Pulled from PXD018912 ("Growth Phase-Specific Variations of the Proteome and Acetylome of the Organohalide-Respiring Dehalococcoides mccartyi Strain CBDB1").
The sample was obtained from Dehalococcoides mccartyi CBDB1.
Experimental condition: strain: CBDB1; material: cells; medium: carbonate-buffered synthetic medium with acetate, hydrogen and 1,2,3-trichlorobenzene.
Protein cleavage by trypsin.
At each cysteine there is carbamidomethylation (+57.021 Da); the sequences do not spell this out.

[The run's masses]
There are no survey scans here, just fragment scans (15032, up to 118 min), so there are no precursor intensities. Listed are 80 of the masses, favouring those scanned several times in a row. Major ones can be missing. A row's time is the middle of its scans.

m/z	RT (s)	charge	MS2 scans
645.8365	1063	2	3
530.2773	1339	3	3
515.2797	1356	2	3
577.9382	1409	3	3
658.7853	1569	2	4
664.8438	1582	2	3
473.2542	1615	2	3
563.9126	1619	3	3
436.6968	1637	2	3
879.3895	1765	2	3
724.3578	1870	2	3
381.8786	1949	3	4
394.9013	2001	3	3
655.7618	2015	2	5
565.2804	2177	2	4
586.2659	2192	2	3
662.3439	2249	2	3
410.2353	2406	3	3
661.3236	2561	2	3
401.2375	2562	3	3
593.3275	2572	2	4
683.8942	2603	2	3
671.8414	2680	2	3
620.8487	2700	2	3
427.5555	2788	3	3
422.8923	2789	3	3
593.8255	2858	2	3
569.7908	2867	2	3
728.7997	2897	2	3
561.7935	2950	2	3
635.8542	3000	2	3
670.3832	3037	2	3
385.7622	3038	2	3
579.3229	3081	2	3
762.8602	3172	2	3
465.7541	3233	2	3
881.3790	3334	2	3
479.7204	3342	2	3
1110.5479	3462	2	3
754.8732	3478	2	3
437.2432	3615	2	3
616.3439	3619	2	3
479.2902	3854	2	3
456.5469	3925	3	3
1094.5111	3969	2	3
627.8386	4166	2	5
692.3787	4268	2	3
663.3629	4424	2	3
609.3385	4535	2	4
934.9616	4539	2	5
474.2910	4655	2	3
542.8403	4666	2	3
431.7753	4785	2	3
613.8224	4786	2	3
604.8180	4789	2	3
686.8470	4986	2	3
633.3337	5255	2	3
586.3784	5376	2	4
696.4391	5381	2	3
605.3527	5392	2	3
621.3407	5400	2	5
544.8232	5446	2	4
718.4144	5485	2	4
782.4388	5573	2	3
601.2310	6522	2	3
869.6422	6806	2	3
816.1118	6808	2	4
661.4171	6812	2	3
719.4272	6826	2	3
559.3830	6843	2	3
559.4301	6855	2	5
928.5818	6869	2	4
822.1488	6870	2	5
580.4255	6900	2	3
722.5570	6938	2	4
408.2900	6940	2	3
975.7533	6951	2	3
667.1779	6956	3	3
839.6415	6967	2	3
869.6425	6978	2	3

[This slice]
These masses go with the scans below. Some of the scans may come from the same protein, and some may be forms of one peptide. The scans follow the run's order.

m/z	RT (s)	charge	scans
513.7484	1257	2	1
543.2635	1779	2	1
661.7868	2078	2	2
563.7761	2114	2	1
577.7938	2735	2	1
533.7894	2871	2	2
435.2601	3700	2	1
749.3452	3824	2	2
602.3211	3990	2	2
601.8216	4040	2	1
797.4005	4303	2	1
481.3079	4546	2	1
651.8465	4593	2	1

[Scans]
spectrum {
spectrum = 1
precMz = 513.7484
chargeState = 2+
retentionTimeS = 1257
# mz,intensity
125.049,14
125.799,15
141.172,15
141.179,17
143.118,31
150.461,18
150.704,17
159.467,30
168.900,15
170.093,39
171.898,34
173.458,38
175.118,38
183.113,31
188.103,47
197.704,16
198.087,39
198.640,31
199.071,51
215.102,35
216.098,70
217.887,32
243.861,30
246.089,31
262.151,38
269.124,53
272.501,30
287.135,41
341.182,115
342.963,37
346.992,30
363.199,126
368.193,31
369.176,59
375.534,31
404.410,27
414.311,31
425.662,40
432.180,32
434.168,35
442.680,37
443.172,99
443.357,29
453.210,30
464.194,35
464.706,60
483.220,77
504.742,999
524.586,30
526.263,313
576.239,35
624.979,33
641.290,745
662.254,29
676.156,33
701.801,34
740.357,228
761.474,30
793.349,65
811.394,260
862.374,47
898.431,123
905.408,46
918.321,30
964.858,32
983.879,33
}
Peptide: QSAVDYTSR
P(correct): 0.99
Could also be: n/a
Source protein: Uncharacterized protein (cbdbA621, A0A916KM80)
Matched peaks: 175.118 [y1], 188.103 [a2], 198.087 [b2-H2O], 199.071 [b2-NH3], 215.102 [int. VD], 216.098 [b2], 262.151 [y2], 269.124 [b3-H2O], 287.135 [b3], 363.199 [y3], 368.193 [b4-H2O], 369.176 [b4-NH3], 483.220 [b5-H2O], 504.742 [parent-H2O 2+], 526.263 [y4], 641.290 [y5], 740.357 [y6], 811.394 [y7], 898.431 [y8]

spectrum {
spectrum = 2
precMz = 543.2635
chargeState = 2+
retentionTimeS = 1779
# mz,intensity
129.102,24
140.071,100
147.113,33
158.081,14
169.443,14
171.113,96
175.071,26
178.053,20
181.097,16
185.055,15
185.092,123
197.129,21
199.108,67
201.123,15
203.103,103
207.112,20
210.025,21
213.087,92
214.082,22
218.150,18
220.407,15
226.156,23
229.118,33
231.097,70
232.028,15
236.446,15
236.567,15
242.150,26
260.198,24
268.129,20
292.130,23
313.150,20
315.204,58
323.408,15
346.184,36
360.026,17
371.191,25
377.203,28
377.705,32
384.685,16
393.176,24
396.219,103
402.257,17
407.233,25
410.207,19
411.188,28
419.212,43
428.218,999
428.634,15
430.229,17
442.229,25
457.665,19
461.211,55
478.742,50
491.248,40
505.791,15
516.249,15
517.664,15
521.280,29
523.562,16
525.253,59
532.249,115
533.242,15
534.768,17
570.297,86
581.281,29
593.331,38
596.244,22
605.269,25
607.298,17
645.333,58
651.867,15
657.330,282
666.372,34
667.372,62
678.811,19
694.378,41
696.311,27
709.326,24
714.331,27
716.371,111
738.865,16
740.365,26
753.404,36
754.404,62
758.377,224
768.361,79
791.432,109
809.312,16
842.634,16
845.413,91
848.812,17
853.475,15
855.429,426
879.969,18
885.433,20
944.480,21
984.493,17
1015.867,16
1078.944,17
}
Peptide: ETPTSYM[+15.9949]IK
P(correct): 0.99
Could also be: n/a
Source protein: Hydrogenase subunit (cbdbA849, A0A916KMI7)
Matched peaks: 129.102 [y1-H2O], 147.113 [y1], 171.113 [int. TP-CO], 181.097 [int. TP-H2O], 199.108 [int. TP], 203.103 [a2], 213.087 [b2-H2O], 231.097 [b2], 260.198 [y2], 396.219 [y7-CH4SO 2+], 407.233 [y3], 411.188 [b4-H2O], 419.212 [y7-H2O 2+], 428.218 [y7 2+], 478.742 [y8 2+], 570.297 [y4], 593.331 [y5-CH4SO], 596.244 [int. PTSYM[+15.9949]], 657.330 [y5], 694.378 [y6-CH4SO], 709.326 [int. PTSYM[+15.9949]I], 740.365 [y6-H2O], 758.377 [y6], 791.432 [y7-CH4SO], 855.429 [y7]

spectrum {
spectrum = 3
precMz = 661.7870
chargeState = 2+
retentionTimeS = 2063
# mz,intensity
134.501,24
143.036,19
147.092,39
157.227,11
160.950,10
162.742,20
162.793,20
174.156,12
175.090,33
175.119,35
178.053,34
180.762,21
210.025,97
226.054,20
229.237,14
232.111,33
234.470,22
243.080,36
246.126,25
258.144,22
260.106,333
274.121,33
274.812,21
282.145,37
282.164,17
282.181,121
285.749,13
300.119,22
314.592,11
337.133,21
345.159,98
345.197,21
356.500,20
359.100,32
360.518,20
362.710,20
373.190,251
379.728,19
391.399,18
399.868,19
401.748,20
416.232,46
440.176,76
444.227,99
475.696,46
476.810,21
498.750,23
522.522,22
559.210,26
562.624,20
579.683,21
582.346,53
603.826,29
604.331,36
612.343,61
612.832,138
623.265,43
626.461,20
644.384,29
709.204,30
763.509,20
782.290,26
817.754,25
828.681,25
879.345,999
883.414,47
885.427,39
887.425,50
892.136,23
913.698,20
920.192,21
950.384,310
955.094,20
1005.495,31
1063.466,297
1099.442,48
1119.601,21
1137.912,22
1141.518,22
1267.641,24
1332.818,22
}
Peptide: VCLAPCESACR
P(correct): 0.99
Could also be: n/a
Source protein: Hydrogenase subunit (cbdbA849, A0A916KMI7)
Matched peaks: 175.119 [y1], 232.111 [a2], 246.126 [int. CL-CO], 260.106 [b2], 274.121 [int. CL], 282.181 [int. LAP], 345.159 [int. CLA], 345.197 [a3], 373.190 [b3], 416.232 [a4], 440.176 [y7 2+], 444.227 [b4], 475.696 [y8 2+], 782.290 [y6], 879.345 [y7], 950.384 [y8], 1063.466 [y9]

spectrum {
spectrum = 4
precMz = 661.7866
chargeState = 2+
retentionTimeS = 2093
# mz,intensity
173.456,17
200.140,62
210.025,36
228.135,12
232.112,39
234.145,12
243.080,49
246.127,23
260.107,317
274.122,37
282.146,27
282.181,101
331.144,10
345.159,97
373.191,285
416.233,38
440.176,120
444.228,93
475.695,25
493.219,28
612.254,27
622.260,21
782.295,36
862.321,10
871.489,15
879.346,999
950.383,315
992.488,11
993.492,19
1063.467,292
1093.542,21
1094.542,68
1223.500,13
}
The same precursor as scan 3. Shared peaks include that scan's b3, b4, y6, y7, y7 2+, y8, y8 2+ and y9.
Peptide: VCLAPCESACR
P(correct): 0.99
Could also be: n/a
Source protein: Hydrogenase subunit (cbdbA849, A0A916KMI7)
Matched peaks: 232.112 [a2], 246.127 [int. CL-CO], 260.107 [b2], 274.122 [int. CL], 282.181 [int. LAP], 345.159 [int. CLA], 373.191 [b3], 416.233 [a4], 440.176 [y7 2+], 444.228 [b4], 475.695 [y8 2+], 493.219 [y4], 612.254 [y10 2+], 622.260 [y5], 782.295 [y6], 862.321 [y7-NH3], 879.346 [y7], 950.383 [y8], 1063.467 [y9], 1223.500 [y10]

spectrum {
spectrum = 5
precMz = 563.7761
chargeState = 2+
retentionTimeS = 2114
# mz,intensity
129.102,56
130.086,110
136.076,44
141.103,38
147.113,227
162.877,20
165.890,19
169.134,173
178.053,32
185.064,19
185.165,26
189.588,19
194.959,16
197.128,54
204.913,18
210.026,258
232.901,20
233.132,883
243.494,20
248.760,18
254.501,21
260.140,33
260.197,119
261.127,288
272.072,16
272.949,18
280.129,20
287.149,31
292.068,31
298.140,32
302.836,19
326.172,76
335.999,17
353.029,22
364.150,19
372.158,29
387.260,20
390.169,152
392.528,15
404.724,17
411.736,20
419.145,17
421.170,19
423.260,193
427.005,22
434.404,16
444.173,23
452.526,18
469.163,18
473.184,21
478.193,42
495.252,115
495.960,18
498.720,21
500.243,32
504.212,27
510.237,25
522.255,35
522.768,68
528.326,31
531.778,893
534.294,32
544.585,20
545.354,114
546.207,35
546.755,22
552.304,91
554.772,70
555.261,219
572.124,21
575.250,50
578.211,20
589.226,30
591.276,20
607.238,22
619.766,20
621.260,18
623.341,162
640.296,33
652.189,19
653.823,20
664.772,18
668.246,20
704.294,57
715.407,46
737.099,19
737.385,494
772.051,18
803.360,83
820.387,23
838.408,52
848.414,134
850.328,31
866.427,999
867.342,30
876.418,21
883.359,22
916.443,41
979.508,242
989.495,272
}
Peptide: M[+15.9949]LENAEYIK
P(correct): 0.99
Could also be: n/a
Source protein: Hydrogenase subunit (cbdbA849, A0A916KMI7)
Matched peaks: 129.102 [y1-H2O], 130.086 [y1-NH3], 136.076 [imm Y], 147.113 [y1], 197.128 [b2-CH4SO], 233.132 [a2], 260.197 [y2], 261.127 [b2], 326.172 [b3-CH4SO], 364.150 [int. AEY], 372.158 [b3-H2O], 390.169 [b3], 423.260 [y3], 444.173 [int. ENAE], 478.193 [int. NAEY], 504.212 [b4], 531.778 [parent-CH4SO 2+], 534.294 [y4-H2O], 552.304 [y4], 554.772 [parent-H2O 2+], 555.261 [parent-NH3 2+], 575.250 [b5], 623.341 [y5], 640.296 [b6-CH4SO], 704.294 [b6], 737.385 [y6], 803.360 [b7-CH4SO], 848.414 [y7-H2O], 850.328 [b7-NH3], 866.427 [y7], 916.443 [b8-CH4SO], 979.508 [y8]

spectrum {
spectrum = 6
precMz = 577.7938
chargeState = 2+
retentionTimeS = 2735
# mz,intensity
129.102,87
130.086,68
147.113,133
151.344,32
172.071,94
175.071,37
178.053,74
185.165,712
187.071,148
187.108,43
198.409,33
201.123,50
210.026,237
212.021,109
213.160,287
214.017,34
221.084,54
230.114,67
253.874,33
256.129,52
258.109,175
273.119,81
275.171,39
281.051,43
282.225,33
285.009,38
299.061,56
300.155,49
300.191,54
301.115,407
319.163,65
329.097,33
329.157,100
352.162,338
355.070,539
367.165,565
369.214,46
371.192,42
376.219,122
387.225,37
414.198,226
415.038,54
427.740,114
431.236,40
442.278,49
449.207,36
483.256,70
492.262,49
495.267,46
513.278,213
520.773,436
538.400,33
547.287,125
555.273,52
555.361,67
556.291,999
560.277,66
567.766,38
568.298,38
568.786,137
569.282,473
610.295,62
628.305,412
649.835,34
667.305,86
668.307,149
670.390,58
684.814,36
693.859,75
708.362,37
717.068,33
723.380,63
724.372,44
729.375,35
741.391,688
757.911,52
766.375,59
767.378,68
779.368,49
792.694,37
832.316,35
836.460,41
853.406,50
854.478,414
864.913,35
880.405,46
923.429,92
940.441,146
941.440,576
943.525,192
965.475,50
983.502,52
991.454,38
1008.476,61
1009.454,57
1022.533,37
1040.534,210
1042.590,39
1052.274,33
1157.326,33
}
Peptide: [+43.0058]-AGELLDHTQK
P(correct): 0.90
Could also be: n/a
Source protein: Hydrogenase subunit (cbdbA849, A0A916KMI7)
Matched peaks: 129.102 [y1-H2O], 130.086 [y1-NH3], 147.113 [y1], 172.071 [b2], 273.119 [a3], 275.171 [y2], 300.155 [int. GEL], 301.115 [b3], 376.219 [y3], 414.198 [b4], 427.740 [y7 2+], 483.256 [y8-H2O 2+], 492.262 [y8 2+], 495.267 [y4-H2O], 513.278 [y4], 520.773 [y9 2+], 568.786 [parent-H2O 2+], 569.282 [parent-NH3 2+], 610.295 [y5-H2O], 628.305 [y5], 723.380 [y6-H2O], 741.391 [y6], 779.368 [b7], 836.460 [y7-H2O], 854.478 [y7], 991.454 [b9-NH3], 1008.476 [b9], 1022.533 [y9-H2O], 1040.534 [y9]

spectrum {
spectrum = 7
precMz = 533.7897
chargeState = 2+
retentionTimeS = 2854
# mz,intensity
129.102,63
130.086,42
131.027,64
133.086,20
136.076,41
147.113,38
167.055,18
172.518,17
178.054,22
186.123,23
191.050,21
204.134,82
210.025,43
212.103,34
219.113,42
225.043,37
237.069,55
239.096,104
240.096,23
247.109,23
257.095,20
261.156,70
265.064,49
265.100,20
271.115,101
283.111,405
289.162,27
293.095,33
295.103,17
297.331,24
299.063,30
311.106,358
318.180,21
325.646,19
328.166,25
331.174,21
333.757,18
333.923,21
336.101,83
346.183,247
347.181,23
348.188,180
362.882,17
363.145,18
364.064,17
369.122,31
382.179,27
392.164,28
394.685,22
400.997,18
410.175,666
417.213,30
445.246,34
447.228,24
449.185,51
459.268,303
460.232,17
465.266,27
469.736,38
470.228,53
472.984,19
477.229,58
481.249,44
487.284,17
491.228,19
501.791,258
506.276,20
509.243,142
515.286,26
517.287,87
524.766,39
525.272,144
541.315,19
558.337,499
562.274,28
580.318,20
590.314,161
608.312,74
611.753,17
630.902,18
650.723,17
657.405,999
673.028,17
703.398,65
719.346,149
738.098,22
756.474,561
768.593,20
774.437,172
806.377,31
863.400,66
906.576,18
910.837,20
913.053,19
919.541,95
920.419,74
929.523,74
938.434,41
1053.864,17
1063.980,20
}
Peptide: M[+15.9949]YVVVIGGGR
P(correct): 0.99
Could also be: n/a
Source protein: Trk system potassium uptake protein TrkA (cbdbA32, A0A916NY88)
Matched peaks: 136.076 [imm Y], 247.109 [b2-CH4SO], 283.111 [a2], 289.162 [y3], 293.095 [b2-H2O], 311.106 [b2], 346.183 [y4], 382.179 [a3], 392.164 [b3-H2O], 410.175 [b3], 445.246 [b4-CH4SO], 459.268 [y5], 481.249 [a4], 491.228 [b4-H2O], 501.791 [parent-CH4SO 2+], 509.243 [b4], 525.272 [parent-NH3 2+], 541.315 [y6-NH3], 558.337 [y6], 580.318 [a5], 608.312 [b5], 657.405 [y7], 756.474 [y8], 919.541 [y9]

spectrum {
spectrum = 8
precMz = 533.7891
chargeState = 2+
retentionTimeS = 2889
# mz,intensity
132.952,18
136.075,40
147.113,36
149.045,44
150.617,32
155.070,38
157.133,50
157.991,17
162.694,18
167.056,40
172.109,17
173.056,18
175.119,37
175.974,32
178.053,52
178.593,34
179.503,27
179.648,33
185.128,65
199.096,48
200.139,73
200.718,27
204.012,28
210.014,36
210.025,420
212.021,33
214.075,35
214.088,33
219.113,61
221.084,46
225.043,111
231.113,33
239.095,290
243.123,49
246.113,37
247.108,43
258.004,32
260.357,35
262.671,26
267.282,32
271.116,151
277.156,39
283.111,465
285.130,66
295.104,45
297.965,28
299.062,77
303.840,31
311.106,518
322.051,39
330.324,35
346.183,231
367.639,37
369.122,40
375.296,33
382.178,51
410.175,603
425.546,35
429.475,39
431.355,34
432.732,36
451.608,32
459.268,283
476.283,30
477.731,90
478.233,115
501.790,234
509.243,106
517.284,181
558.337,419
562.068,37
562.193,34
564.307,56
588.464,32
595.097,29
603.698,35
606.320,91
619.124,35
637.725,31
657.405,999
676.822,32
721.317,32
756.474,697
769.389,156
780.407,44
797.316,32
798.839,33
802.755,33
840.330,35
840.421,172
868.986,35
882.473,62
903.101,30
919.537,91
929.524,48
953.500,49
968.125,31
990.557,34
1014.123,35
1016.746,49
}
Same precursor as scan 7. The peaks in common include scan 7's b3, b4, y4, y5, y6, y7, y8 and y9.
Peptide: M[+15.9949]YVVVIGGGR
P(correct): 0.99
Could also be: n/a
Source protein: Trk system potassium uptake protein TrkA (cbdbA32, A0A916NY88)
Matched peaks: 136.075 [imm Y], 175.119 [y1], 247.108 [b2-CH4SO], 283.111 [a2], 311.106 [b2], 346.183 [y4], 382.178 [a3], 410.175 [b3], 459.268 [y5], 501.790 [parent-CH4SO 2+], 509.243 [b4], 558.337 [y6], 657.405 [y7], 756.474 [y8], 919.537 [y9]

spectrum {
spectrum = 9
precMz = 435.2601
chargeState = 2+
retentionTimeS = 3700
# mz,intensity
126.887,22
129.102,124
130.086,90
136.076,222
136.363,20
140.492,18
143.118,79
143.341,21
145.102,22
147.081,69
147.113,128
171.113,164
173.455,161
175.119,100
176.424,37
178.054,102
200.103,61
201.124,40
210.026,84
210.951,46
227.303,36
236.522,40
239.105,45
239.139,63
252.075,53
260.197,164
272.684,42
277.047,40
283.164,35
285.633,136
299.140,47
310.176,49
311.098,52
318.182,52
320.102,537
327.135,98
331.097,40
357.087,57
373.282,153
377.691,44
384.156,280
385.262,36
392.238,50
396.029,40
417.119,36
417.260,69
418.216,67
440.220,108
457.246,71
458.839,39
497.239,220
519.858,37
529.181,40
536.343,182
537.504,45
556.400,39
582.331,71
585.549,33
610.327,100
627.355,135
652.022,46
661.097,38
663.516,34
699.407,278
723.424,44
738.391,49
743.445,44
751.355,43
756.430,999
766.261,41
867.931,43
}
Peptide: LGYYLLK
P(correct): 0.99
Could also be: n/a
Source protein: Trk system potassium uptake protein TrkA (cbdbA32, A0A916NY88)
Matched peaks: 129.102 [y1-H2O], 130.086 [y1-NH3], 136.076 [imm Y], 143.118 [a2], 147.113 [y1], 171.113 [b2], 260.197 [y2], 299.140 [int. YY-CO], 327.135 [int. YY], 373.282 [y3], 384.156 [int. GYY], 440.220 [int. YYL], 497.239 [b4], 536.343 [y4], 582.331 [a5], 610.327 [b5], 699.407 [y5], 756.430 [y6]

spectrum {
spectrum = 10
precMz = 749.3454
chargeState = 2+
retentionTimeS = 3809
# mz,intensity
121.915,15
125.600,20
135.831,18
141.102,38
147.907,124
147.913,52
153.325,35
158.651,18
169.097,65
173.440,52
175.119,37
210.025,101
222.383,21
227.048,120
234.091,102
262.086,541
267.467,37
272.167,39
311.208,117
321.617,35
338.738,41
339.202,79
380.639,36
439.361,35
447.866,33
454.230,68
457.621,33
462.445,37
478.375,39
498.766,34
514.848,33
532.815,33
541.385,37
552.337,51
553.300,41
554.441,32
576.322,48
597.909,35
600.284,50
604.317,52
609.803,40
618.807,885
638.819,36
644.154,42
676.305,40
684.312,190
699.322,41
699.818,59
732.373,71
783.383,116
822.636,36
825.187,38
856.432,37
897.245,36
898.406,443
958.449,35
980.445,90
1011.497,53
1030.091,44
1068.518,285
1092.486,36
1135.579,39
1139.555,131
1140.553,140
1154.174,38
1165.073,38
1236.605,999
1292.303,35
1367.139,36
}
Peptide: TCPAGIDVSCYVR
P(correct): 0.99
Could also be: n/a
Source protein: Hydrogenase subunit (cbdbA849, A0A916KMI7)
Matched peaks: 141.102 [int. PA-CO], 169.097 [int. PA], 175.119 [y1], 234.091 [a2], 262.086 [b2], 339.202 [int. PAGI], 454.230 [int. PAGID], 553.300 [int. PAGIDV], 600.284 [b6], 609.803 [y11-H2O 2+], 618.807 [y11 2+], 684.312 [y5], 783.383 [y6], 898.406 [y7], 1011.497 [y8], 1068.518 [y9], 1139.555 [y10], 1140.553 [y10 isotope], 1236.605 [y11]

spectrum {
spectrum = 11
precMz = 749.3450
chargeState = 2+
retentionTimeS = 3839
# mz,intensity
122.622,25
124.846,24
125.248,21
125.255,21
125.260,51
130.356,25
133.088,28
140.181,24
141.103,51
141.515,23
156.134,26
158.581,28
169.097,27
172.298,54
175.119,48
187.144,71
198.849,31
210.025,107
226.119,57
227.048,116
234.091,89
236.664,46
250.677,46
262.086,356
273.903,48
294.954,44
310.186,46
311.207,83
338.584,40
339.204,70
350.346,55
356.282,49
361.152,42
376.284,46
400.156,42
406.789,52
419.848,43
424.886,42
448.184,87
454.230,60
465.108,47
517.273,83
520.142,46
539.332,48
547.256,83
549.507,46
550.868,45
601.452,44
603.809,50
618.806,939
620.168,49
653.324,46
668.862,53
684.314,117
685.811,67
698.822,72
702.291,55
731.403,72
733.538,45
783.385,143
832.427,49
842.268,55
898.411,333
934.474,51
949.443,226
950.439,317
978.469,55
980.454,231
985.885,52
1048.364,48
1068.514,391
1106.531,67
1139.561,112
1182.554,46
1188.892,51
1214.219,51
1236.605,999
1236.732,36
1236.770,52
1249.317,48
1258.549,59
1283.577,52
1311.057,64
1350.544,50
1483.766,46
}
Same precursor as scan 10. Shared peaks include scan 10's y1, y5, y6, y7, y9, y10, y11 and y11 2+.
Peptide: TCPAGIDVSCYVR
P(correct): 0.99
Could also be: n/a
Source protein: Hydrogenase subunit (cbdbA849, A0A916KMI7)
Matched peaks: 141.103 [int. PA-CO], 169.097 [int. PA], 175.119 [y1], 226.119 [int. PAG], 234.091 [a2], 262.086 [b2], 339.204 [int. PAGI], 454.230 [int. PAGID], 618.806 [y11 2+], 684.314 [y5], 698.822 [y12 2+], 783.385 [y6], 898.411 [y7], 1068.514 [y9], 1139.561 [y10], 1236.605 [y11]

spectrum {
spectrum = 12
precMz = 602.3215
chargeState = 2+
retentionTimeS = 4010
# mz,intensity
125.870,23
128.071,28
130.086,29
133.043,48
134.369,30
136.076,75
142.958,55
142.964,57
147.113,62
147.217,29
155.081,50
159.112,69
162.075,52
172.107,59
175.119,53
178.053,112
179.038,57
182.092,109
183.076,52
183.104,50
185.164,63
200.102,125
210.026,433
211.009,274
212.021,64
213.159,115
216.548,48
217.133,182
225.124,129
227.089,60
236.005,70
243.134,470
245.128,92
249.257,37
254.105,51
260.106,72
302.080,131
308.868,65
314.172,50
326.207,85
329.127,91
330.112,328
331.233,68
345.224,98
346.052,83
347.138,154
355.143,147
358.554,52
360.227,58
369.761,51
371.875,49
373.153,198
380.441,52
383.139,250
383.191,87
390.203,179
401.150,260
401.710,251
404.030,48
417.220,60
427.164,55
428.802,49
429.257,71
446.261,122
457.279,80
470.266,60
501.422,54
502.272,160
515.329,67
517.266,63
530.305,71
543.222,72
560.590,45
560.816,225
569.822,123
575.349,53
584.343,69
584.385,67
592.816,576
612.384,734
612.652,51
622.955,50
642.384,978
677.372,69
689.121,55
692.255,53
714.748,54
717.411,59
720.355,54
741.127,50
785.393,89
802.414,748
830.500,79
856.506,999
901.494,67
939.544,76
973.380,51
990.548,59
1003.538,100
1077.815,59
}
Peptide: QAM[+15.9949]PFPGILGR isolated at M+1
P(correct): 0.99
Could also be: n/a
Source protein: Hydrogenase subunit (cbdbA849, A0A916KMI7)
Matched peaks: 172.107 [a2], 175.119 [y1], 182.092 [b2-H2O], 183.076 [b2-NH3], 200.102 [b2], 329.127 [b3-H2O], 330.112 [b3-NH3], 345.224 [y3], 347.138 [b3], 427.164 [b4-NH3], 502.272 [y9 2+], 515.329 [y5], 569.822 [parent-CH4SO 2+], 592.816 [parent-H2O 2+], 612.384 [y6], 856.506 [y8], 939.544 [y9-CH4SO], 1003.538 [y9]

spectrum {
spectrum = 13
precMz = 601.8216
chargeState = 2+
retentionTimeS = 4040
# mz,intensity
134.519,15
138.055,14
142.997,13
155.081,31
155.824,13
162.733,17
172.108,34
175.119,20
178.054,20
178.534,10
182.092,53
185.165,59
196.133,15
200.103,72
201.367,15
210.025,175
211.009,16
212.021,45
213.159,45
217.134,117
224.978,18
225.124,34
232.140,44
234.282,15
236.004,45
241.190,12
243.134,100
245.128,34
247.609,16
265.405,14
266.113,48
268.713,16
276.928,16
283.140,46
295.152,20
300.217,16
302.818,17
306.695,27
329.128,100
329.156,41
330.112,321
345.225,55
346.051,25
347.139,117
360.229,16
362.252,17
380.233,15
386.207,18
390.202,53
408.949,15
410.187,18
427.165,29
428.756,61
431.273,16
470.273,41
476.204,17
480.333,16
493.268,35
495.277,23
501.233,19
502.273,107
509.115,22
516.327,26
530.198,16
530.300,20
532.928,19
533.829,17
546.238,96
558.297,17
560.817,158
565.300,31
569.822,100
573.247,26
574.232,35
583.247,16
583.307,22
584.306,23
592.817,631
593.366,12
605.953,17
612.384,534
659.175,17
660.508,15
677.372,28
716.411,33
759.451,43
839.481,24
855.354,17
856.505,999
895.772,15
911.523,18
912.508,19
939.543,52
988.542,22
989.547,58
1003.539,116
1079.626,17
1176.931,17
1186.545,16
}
Peptide: QAM[+15.9949]PFPGILGR
P(correct): 0.99
Could also be: n/a
Source protein: Hydrogenase subunit (cbdbA849, A0A916KMI7)
Matched peaks: 155.081 [int. PG], 172.108 [a2], 175.119 [y1], 182.092 [b2-H2O], 200.103 [b2], 217.134 [int. PF-CO], 232.140 [y2], 245.128 [int. PF], 283.140 [b3-CH4SO], 306.695 [y6 2+], 329.128 [b3-H2O], 330.112 [b3-NH3], 345.225 [y3], 347.139 [b3], 380.233 [y7 2+], 427.165 [b4-NH3], 428.756 [y8 2+], 470.273 [y9-CH4SO 2+], 502.273 [y9 2+], 569.822 [parent-CH4SO 2+], 573.247 [b5-H2O], 574.232 [b5-NH3], 592.817 [parent-H2O 2+], 612.384 [y6], 759.451 [y7], 839.481 [y8-NH3], 856.505 [y8], 939.543 [y9-CH4SO], 1003.539 [y9]

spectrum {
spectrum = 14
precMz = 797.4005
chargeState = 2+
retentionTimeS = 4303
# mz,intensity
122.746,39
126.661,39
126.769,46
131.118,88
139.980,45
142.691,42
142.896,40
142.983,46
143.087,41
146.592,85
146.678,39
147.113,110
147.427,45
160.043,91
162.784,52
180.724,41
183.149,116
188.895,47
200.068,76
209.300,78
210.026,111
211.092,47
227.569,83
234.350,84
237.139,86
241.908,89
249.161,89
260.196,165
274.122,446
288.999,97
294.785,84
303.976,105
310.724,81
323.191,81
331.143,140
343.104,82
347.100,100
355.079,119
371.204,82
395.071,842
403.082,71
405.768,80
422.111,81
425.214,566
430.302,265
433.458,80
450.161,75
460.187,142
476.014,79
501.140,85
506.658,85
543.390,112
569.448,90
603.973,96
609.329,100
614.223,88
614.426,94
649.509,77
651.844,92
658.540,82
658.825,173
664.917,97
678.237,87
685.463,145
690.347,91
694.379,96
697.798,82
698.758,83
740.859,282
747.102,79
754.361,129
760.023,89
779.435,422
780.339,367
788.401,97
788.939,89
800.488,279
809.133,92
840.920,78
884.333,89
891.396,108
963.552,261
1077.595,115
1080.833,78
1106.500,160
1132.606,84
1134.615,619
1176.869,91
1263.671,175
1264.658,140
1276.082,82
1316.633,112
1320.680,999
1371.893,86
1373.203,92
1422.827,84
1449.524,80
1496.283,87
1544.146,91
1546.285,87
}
Peptide: LCGEGNYDAALAVIK
P(correct): 0.99
Could also be: n/a
Source protein: Hydrogenase subunit (cbdbA849, A0A916KMI7)
Matched peaks: 147.113 [y1], 260.196 [y2], 274.122 [b2], 331.143 [b3], 347.100 [int. CGE], 430.302 [y4], 450.161 [int. GNYD], 460.187 [b4], 543.390 [y5], 614.223 [b6-NH3], 614.426 [y6], 651.844 [y13-H2O 2+], 685.463 [y7], 740.859 [y14 2+], 788.401 [parent-H2O 2+], 800.488 [y8], 963.552 [y9], 1077.595 [y10], 1134.615 [y11], 1263.671 [y12], 1320.680 [y13]

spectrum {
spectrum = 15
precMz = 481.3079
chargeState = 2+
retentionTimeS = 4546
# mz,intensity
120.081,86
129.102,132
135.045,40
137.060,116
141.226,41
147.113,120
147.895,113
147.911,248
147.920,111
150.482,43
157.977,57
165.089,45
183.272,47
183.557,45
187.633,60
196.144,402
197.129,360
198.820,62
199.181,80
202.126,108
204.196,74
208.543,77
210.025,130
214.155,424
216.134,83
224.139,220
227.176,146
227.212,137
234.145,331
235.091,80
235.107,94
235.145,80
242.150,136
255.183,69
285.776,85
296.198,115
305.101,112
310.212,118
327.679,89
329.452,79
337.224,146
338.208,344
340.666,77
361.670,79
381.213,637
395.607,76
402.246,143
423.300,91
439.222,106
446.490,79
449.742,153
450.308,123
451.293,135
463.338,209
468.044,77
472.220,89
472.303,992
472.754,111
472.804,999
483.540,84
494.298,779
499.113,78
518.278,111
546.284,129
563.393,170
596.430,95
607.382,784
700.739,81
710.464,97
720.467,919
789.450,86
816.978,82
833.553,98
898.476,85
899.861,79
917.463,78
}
Peptide: QIILLFSK
P(correct): 0.99
Could also be: n/a
Source protein: Uncharacterized protein (cbdbA621, A0A916KM80)
Matched peaks: 120.081 [imm F], 129.102 [y1-H2O], 147.113 [y1], 199.181 [int. II-CO], 214.155 [a2], 216.134 [y2-H2O], 224.139 [b2-H2O], 227.176 [int. II], 234.145 [y2], 235.107 [int. FS], 242.150 [b2], 337.224 [b3-H2O], 338.208 [b3-NH3], 381.213 [y3], 450.308 [b4-H2O], 451.293 [b4-NH3], 472.303 [parent-H2O 2+], 472.804 [parent-H2O 2+ isotope], 494.298 [y4], 563.393 [b5-H2O], 607.382 [y5], 710.464 [b6-H2O], 720.467 [y6], 833.553 [y7]

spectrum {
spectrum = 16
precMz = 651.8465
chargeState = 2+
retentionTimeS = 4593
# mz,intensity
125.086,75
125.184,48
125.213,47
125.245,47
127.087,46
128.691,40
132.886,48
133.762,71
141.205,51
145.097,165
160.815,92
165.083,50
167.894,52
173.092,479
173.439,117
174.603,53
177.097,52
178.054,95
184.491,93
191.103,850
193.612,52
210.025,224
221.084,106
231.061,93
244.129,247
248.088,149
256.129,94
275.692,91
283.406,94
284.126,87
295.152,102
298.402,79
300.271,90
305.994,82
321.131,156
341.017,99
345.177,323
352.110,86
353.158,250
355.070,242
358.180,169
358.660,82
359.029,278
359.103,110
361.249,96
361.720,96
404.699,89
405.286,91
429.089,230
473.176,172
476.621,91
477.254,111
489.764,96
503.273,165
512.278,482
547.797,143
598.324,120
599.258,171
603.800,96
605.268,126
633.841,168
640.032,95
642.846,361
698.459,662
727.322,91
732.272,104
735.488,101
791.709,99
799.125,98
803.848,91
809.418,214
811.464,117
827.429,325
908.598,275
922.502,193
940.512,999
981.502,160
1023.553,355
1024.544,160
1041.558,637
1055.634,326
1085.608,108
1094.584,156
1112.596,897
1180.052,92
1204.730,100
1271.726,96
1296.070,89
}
Peptide: EAEIRDILTATA
P(correct): 0.65
Could also be: n/a
Source protein: Trk system potassium uptake protein TrkA (cbdbA32, A0A916NY88), if the peptide is right
Matched peaks: 173.092 [a2], 191.103 [y2], 244.129 [y3-H2O], 345.177 [y4-H2O], 512.278 [b9-H2O 2+], 547.797 [b10-H2O 2+], 598.324 [b11-H2O 2+], 642.846 [parent-H2O 2+], 809.418 [b7-H2O], 827.429 [b7], 922.502 [b8-H2O], 940.512 [b8], 1023.553 [b9-H2O], 1041.558 [b9], 1094.584 [b10-H2O], 1112.596 [b10]

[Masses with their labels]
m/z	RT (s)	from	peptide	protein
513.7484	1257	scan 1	QSAVDYTSR	cbdbA621
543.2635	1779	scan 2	ETPTSYM[+15.9949]IK	cbdbA849
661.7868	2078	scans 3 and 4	VCLAPCESACR	cbdbA849
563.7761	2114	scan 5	M[+15.9949]LENAEYIK	cbdbA849
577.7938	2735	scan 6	[+43.0058]-AGELLDHTQK	cbdbA849
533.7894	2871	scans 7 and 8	M[+15.9949]YVVVIGGGR	cbdbA32
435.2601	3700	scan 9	LGYYLLK	cbdbA32
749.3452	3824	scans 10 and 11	TCPAGIDVSCYVR	cbdbA849
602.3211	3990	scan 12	QAM[+15.9949]PFPGILGR isolated at M+1	cbdbA849
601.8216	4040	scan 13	QAM[+15.9949]PFPGILGR	cbdbA849
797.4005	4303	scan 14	LCGEGNYDAALAVIK	cbdbA849
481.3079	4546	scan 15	QIILLFSK	cbdbA621
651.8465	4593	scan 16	EAEIRDILTATA (uncertain)	cbdbA32, if the peptide is right

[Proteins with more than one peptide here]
- Scans 1 and 15: 2 peptides of Uncharacterized protein (cbdbA621, A0A916KM80). These scans cover residues 9-25 of its 116 residues.
- Scans 2, 3, 4, 5, 6, 10, 11, 12, 13 and 14: 7 peptides of Hydrogenase subunit (cbdbA849, A0A916KMI7). These scans cover residues 1-19, 107-115 and 134-183 of its 461 residues.
- Scans 7, 8 and 9: 2 peptides of Trk system potassium uptake protein TrkA (cbdbA32, A0A916NY88). These scans cover residues 1-17 of its 221 residues. Scan 16 may belong here too.